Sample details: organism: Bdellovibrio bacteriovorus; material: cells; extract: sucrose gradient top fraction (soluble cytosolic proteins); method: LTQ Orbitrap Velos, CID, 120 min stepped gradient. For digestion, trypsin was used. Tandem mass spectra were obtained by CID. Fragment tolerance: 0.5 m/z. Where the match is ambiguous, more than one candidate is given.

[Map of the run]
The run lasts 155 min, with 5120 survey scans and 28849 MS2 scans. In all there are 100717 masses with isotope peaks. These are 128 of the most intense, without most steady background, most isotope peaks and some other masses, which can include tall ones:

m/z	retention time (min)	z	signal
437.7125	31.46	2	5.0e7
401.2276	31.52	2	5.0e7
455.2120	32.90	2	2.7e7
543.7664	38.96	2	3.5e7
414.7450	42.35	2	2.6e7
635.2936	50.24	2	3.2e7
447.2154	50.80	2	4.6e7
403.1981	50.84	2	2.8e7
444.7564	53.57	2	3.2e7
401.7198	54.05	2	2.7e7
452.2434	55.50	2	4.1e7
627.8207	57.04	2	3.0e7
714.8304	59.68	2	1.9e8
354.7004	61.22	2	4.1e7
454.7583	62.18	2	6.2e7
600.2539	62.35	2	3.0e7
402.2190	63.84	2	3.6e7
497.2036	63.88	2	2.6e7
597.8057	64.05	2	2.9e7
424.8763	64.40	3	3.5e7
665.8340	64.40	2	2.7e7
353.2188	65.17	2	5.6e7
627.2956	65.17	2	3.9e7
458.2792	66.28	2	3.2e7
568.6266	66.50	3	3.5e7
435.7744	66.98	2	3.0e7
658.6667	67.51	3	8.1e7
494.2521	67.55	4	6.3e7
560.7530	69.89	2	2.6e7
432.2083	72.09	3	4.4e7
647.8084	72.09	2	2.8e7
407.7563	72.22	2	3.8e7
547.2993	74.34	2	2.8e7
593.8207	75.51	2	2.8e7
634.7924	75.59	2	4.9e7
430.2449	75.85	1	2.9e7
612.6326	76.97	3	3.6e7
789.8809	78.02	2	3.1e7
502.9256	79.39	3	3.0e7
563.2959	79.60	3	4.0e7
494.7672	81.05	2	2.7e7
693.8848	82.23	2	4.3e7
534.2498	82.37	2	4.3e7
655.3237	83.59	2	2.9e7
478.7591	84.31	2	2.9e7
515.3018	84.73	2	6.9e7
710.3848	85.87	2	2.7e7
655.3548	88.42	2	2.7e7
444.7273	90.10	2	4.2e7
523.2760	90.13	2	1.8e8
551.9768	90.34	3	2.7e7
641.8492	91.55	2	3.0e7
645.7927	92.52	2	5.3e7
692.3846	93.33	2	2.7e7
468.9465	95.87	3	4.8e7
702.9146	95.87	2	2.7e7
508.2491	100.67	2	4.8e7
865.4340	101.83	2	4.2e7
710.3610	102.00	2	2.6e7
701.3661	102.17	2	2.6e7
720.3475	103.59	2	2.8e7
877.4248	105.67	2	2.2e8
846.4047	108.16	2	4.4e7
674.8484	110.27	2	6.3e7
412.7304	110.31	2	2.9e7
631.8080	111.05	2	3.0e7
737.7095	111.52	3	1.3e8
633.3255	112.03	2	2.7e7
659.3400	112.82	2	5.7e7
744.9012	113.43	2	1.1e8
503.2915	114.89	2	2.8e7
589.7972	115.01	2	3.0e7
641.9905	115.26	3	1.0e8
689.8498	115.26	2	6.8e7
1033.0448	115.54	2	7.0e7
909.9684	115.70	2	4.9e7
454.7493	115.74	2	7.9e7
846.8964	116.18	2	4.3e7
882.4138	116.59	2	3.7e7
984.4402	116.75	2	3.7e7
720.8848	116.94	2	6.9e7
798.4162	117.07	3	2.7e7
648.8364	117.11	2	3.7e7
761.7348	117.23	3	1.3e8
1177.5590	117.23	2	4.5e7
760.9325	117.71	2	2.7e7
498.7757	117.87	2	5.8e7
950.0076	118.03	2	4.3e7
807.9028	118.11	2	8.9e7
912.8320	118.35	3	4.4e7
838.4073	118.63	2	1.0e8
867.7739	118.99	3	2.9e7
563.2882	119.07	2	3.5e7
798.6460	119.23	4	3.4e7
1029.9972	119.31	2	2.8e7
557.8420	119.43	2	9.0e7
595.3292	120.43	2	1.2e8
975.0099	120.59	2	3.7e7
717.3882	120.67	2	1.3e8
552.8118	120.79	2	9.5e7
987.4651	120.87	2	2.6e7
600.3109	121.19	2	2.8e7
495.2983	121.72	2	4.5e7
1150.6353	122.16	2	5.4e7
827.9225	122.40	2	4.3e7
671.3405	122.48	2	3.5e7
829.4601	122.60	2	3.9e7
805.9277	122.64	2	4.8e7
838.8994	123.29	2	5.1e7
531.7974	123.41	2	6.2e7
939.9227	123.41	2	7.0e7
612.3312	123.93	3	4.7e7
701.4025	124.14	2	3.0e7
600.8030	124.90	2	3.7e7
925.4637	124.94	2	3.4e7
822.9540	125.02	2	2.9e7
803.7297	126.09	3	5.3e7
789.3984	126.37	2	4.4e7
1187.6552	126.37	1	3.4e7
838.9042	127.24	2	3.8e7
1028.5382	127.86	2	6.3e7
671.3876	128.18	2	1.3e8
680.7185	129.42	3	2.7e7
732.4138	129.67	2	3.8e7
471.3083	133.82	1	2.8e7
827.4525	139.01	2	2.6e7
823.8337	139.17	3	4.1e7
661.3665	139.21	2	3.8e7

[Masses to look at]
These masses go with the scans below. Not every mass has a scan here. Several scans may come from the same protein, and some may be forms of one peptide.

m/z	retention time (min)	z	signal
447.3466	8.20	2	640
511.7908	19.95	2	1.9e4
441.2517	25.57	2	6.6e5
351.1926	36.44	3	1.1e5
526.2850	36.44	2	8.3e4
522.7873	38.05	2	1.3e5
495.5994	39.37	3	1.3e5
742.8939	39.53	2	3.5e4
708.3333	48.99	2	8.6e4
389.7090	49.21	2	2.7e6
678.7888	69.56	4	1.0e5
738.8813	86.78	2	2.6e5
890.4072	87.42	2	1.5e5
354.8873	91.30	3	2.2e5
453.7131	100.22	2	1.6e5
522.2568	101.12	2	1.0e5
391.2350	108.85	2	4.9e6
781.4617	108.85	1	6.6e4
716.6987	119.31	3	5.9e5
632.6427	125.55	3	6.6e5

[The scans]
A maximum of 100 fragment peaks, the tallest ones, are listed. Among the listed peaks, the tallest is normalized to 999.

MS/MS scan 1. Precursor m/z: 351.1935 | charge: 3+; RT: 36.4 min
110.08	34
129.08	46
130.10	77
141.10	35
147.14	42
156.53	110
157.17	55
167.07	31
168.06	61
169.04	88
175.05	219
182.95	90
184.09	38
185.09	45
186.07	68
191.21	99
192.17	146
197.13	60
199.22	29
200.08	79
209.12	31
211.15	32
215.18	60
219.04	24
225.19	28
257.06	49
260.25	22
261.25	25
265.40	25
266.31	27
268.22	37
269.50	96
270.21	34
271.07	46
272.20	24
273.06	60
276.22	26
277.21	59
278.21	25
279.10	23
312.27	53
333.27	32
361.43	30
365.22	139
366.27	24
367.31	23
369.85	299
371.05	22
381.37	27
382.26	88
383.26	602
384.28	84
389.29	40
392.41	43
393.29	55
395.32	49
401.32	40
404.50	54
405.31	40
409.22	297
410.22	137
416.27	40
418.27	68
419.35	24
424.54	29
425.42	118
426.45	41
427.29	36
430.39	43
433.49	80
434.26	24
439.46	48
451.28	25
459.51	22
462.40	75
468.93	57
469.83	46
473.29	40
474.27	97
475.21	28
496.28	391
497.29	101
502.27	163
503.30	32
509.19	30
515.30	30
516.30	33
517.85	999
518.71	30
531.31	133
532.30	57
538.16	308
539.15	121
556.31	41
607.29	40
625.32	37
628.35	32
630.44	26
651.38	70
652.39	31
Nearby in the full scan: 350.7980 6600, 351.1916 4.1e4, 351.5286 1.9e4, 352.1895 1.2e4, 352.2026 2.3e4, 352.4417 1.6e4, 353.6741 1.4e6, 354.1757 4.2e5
Peptide call: QGQIELAHR - almost certain
Fragment annotation:
  383.26 y3
  496.28 y4
  538.16 b5-H2O
  369.85 y6++
  409.22 b4-H2O
  175.05 y1
  192.17 y3++
  365.22 y3-H2O
  539.15 b5-H2O 13C
  156.53 y2++
  497.29 y4 13C
  169.04 b2-NH3
  384.28 y3 13C
  186.07 b2
  556.31 b5
  625.32 y5
  110.08 imm(H)
  366.27 y3-H2O 13C

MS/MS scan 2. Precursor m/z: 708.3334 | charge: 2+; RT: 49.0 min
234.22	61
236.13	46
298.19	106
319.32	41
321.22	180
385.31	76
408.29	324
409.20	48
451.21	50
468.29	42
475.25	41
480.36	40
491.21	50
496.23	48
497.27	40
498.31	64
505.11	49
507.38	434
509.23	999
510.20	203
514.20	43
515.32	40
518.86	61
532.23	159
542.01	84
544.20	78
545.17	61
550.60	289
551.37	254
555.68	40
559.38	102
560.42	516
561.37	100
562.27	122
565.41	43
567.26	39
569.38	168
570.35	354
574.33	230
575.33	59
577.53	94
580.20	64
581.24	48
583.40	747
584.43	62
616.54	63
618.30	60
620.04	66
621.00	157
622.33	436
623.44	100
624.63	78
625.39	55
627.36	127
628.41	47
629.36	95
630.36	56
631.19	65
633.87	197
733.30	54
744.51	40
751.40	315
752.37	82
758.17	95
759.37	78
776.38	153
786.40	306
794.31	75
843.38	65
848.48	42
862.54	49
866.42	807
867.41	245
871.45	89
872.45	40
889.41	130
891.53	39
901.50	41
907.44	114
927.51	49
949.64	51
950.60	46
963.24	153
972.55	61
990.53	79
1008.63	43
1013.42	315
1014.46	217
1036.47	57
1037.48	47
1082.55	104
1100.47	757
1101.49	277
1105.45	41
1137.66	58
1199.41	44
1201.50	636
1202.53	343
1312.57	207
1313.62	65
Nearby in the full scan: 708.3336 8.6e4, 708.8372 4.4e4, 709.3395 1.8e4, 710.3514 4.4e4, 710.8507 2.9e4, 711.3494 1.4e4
Peptide call: LTTSM[+15.9949]DEITSSSK - almost certain
Fragment annotation:
  509.23 y5
  866.42 y8
  1100.47 y10
  1201.50 y11
  622.33 y6
  507.38 y9++
  1202.53 y11 13C
  408.29 y4
  751.40 y7
  1013.42 y9
  1101.49 y10 13C
  867.41 y8 13C
  1014.46 y9 13C
  510.20 y5 13C
  321.22 y3
  532.23 b5-H2O
  776.38 b7-H2O
  889.41 b8-H2O
  907.44 b8
  298.19 b3-H2O
  1082.55 y10-H2O
  623.44 y6 13C
  752.37 y7 13C
  990.53 b9-H2O
  385.31 b4-H2O
  794.31 b7
  234.22 y2
  733.30 y7-H2O
  491.21 y5-H2O
  409.20 y4 13C
  848.48 y8-H2O

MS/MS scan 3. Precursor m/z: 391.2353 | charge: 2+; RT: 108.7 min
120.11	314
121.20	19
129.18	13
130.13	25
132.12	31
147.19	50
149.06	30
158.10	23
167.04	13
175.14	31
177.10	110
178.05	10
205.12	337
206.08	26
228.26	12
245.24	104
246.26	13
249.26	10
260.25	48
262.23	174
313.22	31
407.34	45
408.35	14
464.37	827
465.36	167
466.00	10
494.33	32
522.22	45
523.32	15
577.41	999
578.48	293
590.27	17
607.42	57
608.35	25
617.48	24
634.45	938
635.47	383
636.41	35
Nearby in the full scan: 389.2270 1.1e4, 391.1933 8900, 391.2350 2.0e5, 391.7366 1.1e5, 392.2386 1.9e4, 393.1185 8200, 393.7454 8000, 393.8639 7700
Peptide call: FGLGFIK - almost certain
Fragment annotation:
  577.41 y5
  634.45 y6
  464.37 y4
  205.12 b2
  578.48 y5 13C
  465.36 y4 13C
  177.10 a2
  607.42 a6
  147.19 y1
  260.25 y2
  407.34 y3
  522.22 b5
  494.33 a5
  130.13 y1-NH3
  523.32 b5 13C
  408.35 y3 13C

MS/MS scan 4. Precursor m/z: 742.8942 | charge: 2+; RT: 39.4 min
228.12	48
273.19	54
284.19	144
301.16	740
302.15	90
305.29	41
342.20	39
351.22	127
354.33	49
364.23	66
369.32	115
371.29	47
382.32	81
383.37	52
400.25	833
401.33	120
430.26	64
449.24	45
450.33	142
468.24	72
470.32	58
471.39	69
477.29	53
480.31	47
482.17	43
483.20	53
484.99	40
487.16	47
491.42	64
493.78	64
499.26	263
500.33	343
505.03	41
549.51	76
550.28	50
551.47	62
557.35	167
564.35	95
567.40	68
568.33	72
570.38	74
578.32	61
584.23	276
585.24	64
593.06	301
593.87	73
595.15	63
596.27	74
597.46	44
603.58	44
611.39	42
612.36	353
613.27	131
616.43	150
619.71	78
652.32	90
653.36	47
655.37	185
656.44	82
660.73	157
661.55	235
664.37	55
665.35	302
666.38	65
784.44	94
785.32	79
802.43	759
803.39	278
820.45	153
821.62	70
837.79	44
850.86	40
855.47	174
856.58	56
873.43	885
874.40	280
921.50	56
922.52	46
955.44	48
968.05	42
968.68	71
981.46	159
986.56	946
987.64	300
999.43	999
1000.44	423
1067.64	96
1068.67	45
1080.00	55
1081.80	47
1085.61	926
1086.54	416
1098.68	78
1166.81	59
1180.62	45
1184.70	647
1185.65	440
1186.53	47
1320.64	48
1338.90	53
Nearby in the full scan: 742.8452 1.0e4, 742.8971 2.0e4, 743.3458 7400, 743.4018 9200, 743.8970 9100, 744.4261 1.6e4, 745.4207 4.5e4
Peptide call: YHVVLAHTSATSAK - almost certain
Fragment annotation:
  986.56 y10
  1085.61 y11
  873.43 y9
  400.25 b3
  802.43 y8
  301.16 b2
  1184.70 y12
  1185.65 y12 13C
  1086.54 y11 13C
  612.36 b5
  665.35 y7
  593.06 y12++
  987.64 y10 13C
  874.40 y9 13C
  803.39 y8 13C
  499.26 b4
  661.55 y13++
  655.37 a6
  855.47 y9-H2O
  820.45 b7
  613.27 b5 13C
  401.33 b3 13C
  1067.64 y11-H2O
  564.35 y6
  784.44 y8-H2O
  382.32 b3-H2O
  821.62 b7 13C
  471.39 a4
  493.78 y10++
  856.58 y9-H2O 13C
  921.50 b8
  273.19 a2
  477.29 y5
  1320.64 b13-H2O
  1180.62 b11
  305.29 y3

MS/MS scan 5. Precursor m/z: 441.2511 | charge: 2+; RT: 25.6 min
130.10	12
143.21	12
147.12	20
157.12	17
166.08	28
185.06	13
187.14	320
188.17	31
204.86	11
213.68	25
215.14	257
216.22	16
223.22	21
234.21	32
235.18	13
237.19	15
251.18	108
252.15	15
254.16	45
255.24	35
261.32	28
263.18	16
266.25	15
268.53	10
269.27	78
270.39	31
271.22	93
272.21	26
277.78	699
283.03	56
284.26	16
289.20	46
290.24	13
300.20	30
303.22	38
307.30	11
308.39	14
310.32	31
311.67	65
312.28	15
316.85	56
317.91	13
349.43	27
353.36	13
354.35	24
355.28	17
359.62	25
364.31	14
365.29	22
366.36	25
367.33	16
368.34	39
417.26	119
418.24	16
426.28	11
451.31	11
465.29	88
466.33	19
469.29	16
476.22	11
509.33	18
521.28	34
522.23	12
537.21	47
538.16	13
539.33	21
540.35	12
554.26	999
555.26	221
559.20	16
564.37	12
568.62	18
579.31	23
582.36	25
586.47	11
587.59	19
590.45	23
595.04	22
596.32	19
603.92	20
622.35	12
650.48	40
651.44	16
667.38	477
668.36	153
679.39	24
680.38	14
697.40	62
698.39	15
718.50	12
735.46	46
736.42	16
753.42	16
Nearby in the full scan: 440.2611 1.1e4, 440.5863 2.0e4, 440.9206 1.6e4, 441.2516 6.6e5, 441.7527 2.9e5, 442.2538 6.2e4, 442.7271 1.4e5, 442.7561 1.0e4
Peptide call: TLIHNRQ - almost certain
Fragment annotation:
  554.26 y4
  277.78 y4++
  667.38 y5
  187.14 a2
  215.14 b2
  555.26 y4 13C
  668.36 y5 13C
  417.26 y3
  465.29 b4
  735.46 b6
  303.22 y2
  310.32 b3-H2O
  300.20 a3
  579.31 b5
  466.33 b4 13C
  418.24 y3 13C
  736.42 b6 13C

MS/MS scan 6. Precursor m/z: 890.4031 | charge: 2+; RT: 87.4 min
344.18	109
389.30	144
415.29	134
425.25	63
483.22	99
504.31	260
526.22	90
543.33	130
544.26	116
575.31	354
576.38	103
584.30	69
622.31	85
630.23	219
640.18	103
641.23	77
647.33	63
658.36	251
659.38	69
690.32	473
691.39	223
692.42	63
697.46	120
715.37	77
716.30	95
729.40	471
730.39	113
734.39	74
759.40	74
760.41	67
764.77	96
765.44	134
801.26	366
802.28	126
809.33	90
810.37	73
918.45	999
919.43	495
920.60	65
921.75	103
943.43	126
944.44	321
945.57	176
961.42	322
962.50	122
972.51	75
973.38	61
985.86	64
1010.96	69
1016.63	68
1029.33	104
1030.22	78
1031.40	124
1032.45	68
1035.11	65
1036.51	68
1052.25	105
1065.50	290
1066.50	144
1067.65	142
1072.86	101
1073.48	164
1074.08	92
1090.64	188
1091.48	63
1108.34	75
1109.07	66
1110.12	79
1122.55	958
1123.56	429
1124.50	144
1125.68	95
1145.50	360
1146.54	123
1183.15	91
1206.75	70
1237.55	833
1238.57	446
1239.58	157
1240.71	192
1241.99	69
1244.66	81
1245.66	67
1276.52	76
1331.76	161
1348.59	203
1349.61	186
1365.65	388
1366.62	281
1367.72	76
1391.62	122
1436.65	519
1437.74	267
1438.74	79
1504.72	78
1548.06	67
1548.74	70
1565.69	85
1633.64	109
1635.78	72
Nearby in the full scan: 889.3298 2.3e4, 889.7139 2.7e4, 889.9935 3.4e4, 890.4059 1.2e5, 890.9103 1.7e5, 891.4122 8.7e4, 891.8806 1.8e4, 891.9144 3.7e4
Peptide call: SQQAQDGFVEDADLEK - almost certain
Fragment annotation:
  918.45 y8
  1122.55 y10
  1237.55 y11
  1436.65 y13
  919.43 y8 13C
  690.32 y6
  1238.57 y11 13C
  1123.56 y10 13C
  1365.65 y12
  575.31 y5
  961.42 b9
  944.44 b9-NH3
  1065.50 y9
  1366.62 y12 13C
  1437.74 y13 13C
  504.31 y4
  658.36 b6
  691.39 y6 13C
  630.23 a6
  1348.59 y12-NH3
  1349.61 y12-NH3 13C
  945.57 b9-NH3 13C
  1073.48 b10-NH3
  389.30 y3
  1066.50 y9 13C
  415.29 b4
  543.33 b5
  943.43 b9-H2O
  1391.62 b13
  962.50 b9 13C
  1633.64 b15
  344.18 b3
  576.38 y5 13C
  640.18 b6-H2O
  526.22 b5-NH3
  1504.72 b14
  715.37 b7
  1276.52 b12
  659.38 b6 13C

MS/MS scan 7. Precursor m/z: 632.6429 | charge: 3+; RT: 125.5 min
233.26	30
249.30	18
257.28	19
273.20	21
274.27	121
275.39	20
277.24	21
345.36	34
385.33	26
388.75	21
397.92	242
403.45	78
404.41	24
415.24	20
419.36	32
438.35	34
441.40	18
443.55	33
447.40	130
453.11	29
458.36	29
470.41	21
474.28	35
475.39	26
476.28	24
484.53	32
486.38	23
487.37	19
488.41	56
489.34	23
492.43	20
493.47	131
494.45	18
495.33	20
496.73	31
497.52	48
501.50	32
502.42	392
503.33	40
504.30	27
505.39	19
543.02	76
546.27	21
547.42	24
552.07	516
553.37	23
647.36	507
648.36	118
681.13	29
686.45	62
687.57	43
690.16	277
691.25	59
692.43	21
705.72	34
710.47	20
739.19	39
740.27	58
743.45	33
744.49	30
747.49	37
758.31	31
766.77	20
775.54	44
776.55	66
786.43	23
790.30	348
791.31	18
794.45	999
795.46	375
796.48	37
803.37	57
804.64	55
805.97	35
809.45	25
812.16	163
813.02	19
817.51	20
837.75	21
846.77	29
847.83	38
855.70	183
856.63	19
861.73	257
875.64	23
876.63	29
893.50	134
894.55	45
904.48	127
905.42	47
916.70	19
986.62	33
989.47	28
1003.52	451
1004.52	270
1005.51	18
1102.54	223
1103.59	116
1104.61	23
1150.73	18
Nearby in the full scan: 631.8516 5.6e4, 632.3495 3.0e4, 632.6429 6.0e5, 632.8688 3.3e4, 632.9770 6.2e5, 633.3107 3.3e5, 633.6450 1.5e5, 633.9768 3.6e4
Peptide call: DAMTDKIEVVFEDEVR - almost certain
Fragment annotation:
  794.45 y6
  552.07 b10++
  647.36 y5
  1003.52 b9
  502.42 b9++
  795.46 y6 13C
  790.30 y13++
  690.16 b12++
  1004.52 b9 13C
  861.73 b15++
  397.92 y6++
  1102.54 b10
  855.70 y14++
  812.16 b14++
  893.50 y7
  493.47 b9-H2O++ or y12+++
  447.40 y7++
  904.48 b8
  274.27 y2
  648.36 y5 13C
  1103.59 b10 13C
  905.42 b8 13C
  894.55 y7 13C
  775.54 b7
  419.36 b4
  385.33 y3-H2O

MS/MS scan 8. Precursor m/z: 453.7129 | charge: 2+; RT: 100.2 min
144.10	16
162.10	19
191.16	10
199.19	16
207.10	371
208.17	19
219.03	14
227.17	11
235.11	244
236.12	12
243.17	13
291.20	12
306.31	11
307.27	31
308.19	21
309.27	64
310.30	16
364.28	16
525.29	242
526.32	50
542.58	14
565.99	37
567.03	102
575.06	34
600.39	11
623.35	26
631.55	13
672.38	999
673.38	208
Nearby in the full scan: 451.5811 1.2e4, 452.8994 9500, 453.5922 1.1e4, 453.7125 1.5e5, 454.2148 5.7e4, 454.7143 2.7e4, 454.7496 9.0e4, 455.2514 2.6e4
Peptide call: SFFAFC[+57.0215]K - highly likely
Fragment annotation:
  672.38 y5
  207.10 a2
  235.11 b2
  525.29 y4
  673.38 y5 13C
  526.32 y4 13C
  307.27 y2

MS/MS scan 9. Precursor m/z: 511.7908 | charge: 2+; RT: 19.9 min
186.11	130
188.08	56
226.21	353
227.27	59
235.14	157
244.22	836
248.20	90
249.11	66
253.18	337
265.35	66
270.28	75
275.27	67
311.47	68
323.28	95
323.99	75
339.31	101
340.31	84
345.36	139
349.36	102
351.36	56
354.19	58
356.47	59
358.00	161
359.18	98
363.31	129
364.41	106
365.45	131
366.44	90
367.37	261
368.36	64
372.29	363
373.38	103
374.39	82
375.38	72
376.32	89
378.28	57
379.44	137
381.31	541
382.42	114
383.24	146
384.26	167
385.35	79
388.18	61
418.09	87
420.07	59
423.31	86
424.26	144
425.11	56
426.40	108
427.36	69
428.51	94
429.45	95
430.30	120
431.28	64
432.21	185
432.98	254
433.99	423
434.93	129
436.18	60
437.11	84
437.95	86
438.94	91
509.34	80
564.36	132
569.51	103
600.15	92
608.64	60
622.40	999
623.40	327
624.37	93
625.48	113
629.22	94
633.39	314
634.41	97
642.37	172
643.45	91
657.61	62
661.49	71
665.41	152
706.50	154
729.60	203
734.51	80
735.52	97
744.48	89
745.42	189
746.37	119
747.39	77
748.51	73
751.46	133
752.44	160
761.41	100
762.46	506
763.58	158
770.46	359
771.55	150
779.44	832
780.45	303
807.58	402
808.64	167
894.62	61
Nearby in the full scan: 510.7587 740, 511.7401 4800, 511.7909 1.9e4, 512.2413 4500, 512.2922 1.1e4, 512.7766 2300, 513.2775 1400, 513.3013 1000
Peptide call: NTK[+57.0215]LQHPK - more likely than not
Fragment annotation:
  622.40 y5
  244.22 y2
  779.44 b6
  381.31 y3
  762.46 b6-NH3
  807.58 y6
  226.21 y2-H2O
  623.40 y5 13C
  780.45 b6 13C
  642.37 b5
  384.26 b3-NH3
  808.64 y6 13C
  763.58 b6-NH3 13C
  383.24 b3-H2O
  382.42 y3 13C
  761.41 b6-H2O
  643.45 b5 13C
  509.34 y4
  188.08 a2

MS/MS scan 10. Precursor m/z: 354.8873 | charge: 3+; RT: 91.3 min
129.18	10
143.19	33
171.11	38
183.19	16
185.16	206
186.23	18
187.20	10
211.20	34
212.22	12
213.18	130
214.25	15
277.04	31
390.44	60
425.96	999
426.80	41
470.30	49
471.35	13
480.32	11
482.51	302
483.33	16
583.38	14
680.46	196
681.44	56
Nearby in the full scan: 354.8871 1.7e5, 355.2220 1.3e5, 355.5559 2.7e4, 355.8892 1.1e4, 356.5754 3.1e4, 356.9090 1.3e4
Peptide call: VLAVPLHWK - almost certain
Fragment annotation:
  425.96 y7++
  482.51 y8++
  185.16 a2
  680.46 y5
  213.18 b2
  390.44 y6++
  681.44 y5 13C
  470.30 y3
  583.38 y4
  471.35 y3 13C
  480.32 b5

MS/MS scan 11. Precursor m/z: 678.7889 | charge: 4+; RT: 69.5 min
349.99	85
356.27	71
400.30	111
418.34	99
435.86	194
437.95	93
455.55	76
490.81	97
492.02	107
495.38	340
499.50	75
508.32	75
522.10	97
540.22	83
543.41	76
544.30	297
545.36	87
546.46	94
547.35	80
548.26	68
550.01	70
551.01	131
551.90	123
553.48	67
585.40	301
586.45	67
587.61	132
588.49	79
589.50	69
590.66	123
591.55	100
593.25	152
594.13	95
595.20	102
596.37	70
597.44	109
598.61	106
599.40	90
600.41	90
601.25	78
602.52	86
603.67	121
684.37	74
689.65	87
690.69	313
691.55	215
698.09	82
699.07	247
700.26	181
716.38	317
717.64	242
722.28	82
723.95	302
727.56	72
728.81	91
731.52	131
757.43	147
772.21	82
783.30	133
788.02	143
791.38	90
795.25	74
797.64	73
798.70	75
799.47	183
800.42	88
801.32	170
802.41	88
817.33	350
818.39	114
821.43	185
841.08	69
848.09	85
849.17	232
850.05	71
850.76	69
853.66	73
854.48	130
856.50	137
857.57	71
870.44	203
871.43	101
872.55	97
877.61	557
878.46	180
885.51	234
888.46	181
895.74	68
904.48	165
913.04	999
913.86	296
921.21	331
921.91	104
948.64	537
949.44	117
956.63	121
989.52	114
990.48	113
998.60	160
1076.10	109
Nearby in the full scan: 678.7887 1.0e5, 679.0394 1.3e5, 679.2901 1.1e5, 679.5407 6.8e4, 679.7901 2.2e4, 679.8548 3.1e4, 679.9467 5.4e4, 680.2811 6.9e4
Peptide call: SSHRNEYDMLM[+15.9949]SNDGAATATYSM[+15.9949]K - about even or SSHRNEYDM[+15.9949]LMSNDGAATATYSM[+15.9949]K - about even
Fragment annotation, assuming the first:
  913.04 b16++
  877.61 b15++
  948.64 b17++
  817.33 y7
  495.38 b8++
  716.38 y6
  723.95 b20+++
  585.40 b15+++
  544.30 y4
  849.17 b14++
  888.46 y8
  818.39 y7 13C
  989.52 b8
  437.95 b7++
  791.38 b13++
  545.36 y4 13C
  356.27 b6++

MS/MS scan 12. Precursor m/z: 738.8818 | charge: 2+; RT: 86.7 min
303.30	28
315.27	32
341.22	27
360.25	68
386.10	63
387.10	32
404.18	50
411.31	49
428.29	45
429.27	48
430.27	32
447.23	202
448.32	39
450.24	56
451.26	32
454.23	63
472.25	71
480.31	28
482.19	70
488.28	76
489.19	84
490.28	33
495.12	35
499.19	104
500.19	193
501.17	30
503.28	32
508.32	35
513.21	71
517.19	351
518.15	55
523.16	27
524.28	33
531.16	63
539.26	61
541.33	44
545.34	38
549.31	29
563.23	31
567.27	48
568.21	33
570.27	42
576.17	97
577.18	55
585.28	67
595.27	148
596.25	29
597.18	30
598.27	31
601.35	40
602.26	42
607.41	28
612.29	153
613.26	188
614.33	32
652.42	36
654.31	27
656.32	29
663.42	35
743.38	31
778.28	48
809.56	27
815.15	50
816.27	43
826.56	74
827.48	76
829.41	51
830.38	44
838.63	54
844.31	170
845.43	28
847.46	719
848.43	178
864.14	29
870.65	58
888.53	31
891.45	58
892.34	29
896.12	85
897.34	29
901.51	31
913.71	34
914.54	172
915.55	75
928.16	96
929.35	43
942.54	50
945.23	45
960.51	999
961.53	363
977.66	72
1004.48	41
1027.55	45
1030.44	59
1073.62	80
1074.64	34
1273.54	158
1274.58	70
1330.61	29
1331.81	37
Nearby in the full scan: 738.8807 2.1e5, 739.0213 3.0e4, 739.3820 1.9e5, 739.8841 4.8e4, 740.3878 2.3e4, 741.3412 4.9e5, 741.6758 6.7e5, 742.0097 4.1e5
Peptide call: SDSNILITGESGVGK - almost certain
Fragment annotation:
  960.51 y10
  847.46 y9
  961.53 y10 13C
  517.19 b5
  447.23 y5
  500.19 b5-NH3
  613.26 b6-NH3
  848.43 y9 13C
  844.31 b8
  1273.54 b13
  612.29 b6-H2O
  499.19 b5-H2O
  576.17 y6
  489.19 a5
  1073.62 y11
  827.48 b8-NH3
  360.25 y4
  386.10 b4-H2O
  1030.44 b10
  518.15 b5 13C
  829.41 y9-H2O
  942.54 y10-H2O
  404.18 b4
  602.26 a6
  448.32 y5 13C
  1074.64 y11 13C
  614.33 b6-NH3 13C
  743.38 b7
  901.51 b9
  501.17 b5-NH3 13C
  1330.61 b14
  303.30 y3
  845.43 b8 13C

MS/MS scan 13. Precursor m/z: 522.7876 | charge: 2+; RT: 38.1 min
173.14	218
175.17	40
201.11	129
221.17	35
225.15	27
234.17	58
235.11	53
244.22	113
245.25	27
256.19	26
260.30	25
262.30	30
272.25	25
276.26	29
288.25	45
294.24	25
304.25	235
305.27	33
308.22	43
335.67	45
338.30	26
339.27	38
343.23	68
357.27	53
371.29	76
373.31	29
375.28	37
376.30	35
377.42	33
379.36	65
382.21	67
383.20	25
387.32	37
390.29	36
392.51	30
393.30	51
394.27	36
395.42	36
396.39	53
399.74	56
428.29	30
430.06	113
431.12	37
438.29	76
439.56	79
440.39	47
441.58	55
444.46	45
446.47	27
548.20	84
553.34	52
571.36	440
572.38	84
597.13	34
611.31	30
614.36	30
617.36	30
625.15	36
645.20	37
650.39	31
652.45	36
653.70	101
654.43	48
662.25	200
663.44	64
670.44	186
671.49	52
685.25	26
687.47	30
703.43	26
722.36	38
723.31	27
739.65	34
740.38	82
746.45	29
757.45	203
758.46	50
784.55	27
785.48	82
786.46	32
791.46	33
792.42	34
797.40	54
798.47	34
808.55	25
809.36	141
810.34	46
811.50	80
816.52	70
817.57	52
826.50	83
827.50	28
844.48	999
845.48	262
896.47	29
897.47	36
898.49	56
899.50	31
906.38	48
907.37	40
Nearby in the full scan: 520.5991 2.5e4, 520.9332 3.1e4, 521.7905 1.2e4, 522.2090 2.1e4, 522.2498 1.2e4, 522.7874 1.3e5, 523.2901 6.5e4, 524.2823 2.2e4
Peptide call: SISSVSLHSK - almost certain
Fragment annotation:
  844.48 y8
  571.36 y5
  845.48 y8 13C
  173.14 a2
  757.45 y7
  670.44 y6
  201.11 b2
  572.38 y5 13C
  826.50 y8-H2O
  740.38 y7-NH3
  811.50 b8
  371.29 y3
  234.17 y2
  898.49 b9
  357.27 b4-H2O
  553.34 y5-H2O
  671.49 y6 13C
  758.46 y7 13C
  288.25 b3
  375.28 b4
  652.45 y6-H2O
  899.50 b9 13C

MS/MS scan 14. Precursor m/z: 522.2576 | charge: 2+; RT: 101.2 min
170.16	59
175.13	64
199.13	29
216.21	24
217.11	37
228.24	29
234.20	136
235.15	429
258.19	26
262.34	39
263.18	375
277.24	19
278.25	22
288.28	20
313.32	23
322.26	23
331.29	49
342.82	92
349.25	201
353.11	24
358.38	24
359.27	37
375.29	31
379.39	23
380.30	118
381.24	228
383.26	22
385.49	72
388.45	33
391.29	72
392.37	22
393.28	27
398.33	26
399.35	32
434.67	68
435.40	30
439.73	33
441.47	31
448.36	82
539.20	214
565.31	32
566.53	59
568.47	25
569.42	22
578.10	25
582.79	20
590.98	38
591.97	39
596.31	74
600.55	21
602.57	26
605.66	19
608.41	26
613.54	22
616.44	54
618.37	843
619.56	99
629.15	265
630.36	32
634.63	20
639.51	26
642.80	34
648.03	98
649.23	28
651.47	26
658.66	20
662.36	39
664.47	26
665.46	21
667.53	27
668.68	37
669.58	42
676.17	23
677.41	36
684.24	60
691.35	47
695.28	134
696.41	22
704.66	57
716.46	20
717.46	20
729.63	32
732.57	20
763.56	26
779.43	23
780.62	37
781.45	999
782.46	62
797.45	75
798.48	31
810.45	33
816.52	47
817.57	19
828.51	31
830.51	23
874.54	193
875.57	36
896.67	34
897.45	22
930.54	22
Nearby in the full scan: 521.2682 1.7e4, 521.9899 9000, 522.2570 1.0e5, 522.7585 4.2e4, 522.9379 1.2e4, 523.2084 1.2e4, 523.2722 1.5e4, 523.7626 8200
Peptide call: DFYLGVDSK - almost certain
Fragment annotation:
  781.45 y7
  618.37 y6
  235.15 a2
  263.18 b2
  539.20 b4
  349.25 y3
  234.20 y2
  695.28 b6
  619.56 y6 13C
  448.36 y4
  596.31 b5
  217.11 y2-NH3
  677.41 b6-H2O
  810.45 b7
  696.41 b6 13C

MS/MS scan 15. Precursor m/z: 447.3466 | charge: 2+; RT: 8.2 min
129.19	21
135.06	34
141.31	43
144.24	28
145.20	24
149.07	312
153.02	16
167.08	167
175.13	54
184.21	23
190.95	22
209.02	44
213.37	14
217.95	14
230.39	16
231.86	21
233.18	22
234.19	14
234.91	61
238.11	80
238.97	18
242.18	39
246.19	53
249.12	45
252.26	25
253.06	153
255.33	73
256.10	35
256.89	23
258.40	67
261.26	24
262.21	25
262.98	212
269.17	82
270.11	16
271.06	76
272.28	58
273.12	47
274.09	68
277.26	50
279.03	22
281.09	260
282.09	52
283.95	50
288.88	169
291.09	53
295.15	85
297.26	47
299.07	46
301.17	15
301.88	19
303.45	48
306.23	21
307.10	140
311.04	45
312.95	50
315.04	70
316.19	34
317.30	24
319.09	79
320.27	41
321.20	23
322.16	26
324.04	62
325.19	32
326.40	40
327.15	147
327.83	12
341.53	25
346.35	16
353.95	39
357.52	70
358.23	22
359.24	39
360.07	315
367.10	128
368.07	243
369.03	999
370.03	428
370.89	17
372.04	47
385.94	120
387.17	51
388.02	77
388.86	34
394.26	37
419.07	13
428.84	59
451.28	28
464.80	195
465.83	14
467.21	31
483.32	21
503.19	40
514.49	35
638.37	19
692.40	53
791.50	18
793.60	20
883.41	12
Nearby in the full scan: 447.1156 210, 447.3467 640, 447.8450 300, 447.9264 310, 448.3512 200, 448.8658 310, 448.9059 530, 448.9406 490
Peptide call: no confident match

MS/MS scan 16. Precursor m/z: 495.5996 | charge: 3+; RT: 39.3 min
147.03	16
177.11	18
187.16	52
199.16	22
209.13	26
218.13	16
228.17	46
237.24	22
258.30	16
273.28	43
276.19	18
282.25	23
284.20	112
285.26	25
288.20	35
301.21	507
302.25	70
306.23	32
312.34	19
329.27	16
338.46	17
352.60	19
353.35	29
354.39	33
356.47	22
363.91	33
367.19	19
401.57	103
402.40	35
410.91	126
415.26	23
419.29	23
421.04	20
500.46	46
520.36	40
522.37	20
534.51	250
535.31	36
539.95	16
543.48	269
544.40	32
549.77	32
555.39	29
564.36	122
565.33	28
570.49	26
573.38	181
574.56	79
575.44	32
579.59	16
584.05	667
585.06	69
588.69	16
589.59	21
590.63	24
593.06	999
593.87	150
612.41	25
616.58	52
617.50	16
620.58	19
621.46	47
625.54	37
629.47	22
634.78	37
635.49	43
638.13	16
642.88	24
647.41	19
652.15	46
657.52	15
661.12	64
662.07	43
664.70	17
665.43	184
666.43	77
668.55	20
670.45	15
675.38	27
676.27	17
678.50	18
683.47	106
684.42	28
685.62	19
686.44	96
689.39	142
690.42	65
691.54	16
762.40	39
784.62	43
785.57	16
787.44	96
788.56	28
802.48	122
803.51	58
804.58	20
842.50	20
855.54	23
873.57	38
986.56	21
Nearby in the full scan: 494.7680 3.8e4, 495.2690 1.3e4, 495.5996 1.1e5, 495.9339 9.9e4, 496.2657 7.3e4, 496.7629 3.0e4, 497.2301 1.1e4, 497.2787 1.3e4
Same neutral mass as scan 4, in a different charge state and at about the same time. Shared peaks include that scan's b2, b5, y6, y7, y8, y9, y10 and y12++.
Peptide call: YHVVLAHTSATSAK - almost certain
Fragment annotation:
  593.06 y12++
  584.05 y12-H2O++
  301.21 b2
  543.48 y11++
  534.51 y11-H2O++
  665.43 y7
  410.91 b7++
  802.48 y8
  564.36 y6
  284.20 b2-NH3
  683.47 b6
  401.57 y8++ or b7-H2O++
  666.43 y7 13C
  803.51 y8 13C
  273.28 a2
  873.57 y9
  288.20 y3-NH3
  684.42 b6 13C
  565.33 y6 13C
  612.41 b5
  986.56 y10

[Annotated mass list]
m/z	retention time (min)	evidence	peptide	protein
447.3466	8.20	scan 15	not assigned	-
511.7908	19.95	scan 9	NTK[+57.0215]LQHPK (uncertain)	Uncharacterized protein (Q6MND8), if the peptide is right
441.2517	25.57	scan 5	TLIHNRQ	Uncharacterized protein (Q6MND8)
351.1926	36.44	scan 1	QGQIELAHR	NtrC family transcriptional regulator (Q6MLW2)
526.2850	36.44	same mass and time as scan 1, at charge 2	QGQIELAHR	NtrC family transcriptional regulator (Q6MLW2)
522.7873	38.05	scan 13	SISSVSLHSK	NtrC family transcriptional regulator (Q6MLW2)
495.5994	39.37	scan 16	YHVVLAHTSATSAK	Uncharacterized protein (Q6MND8)
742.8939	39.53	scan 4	YHVVLAHTSATSAK	Uncharacterized protein (Q6MND8)
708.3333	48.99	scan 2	LTTSM[+15.9949]DEITSSSK	mcp
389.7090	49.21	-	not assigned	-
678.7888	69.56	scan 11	SSHRNEYDMLM[+15.9949]SNDGAATATYSM[+15.9949]K (site uncertain)	Uncharacterized protein (Q6MND8)
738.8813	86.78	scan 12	SDSNILITGESGVGK	NtrC family transcriptional regulator (Q6MLW2)
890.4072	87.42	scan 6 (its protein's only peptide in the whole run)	SQQAQDGFVEDADLEK	Uncharacterized protein (Q6MPM2) (rests on one peptide)
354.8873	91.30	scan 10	VLAVPLHWK	NtrC family transcriptional regulator (Q6MLW2)
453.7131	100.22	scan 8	SFFAFC[+57.0215]K	Uncharacterized protein (Q6MND8)
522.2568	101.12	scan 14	DFYLGVDSK	NtrC family transcriptional regulator (Q6MLW2)
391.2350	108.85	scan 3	FGLGFIK	Uncharacterized protein (Q6MND8)
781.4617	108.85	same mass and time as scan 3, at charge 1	FGLGFIK	Uncharacterized protein (Q6MND8)
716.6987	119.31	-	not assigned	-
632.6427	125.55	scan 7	DAMTDKIEVVFEDEVR	Uncharacterized protein (Q6MND8)

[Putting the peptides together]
- Scans 1, 10, 12, 13 and 14: 5 peptides of NtrC family transcriptional regulator (Bd1891, Q6MLW2). These scans cover residues 122-130, 138-146, 209-218, 235-249 and 299-307 of its 530 residues.
- Scans 3, 4, 5, 7, 8, 11 and 16: 6 peptides of Uncharacterized protein (Bd1320, Q6MND8). These scans cover residues 12-18, 25-38, 80-103 and 117-146 of its 146 residues. Scan 9 may belong here too.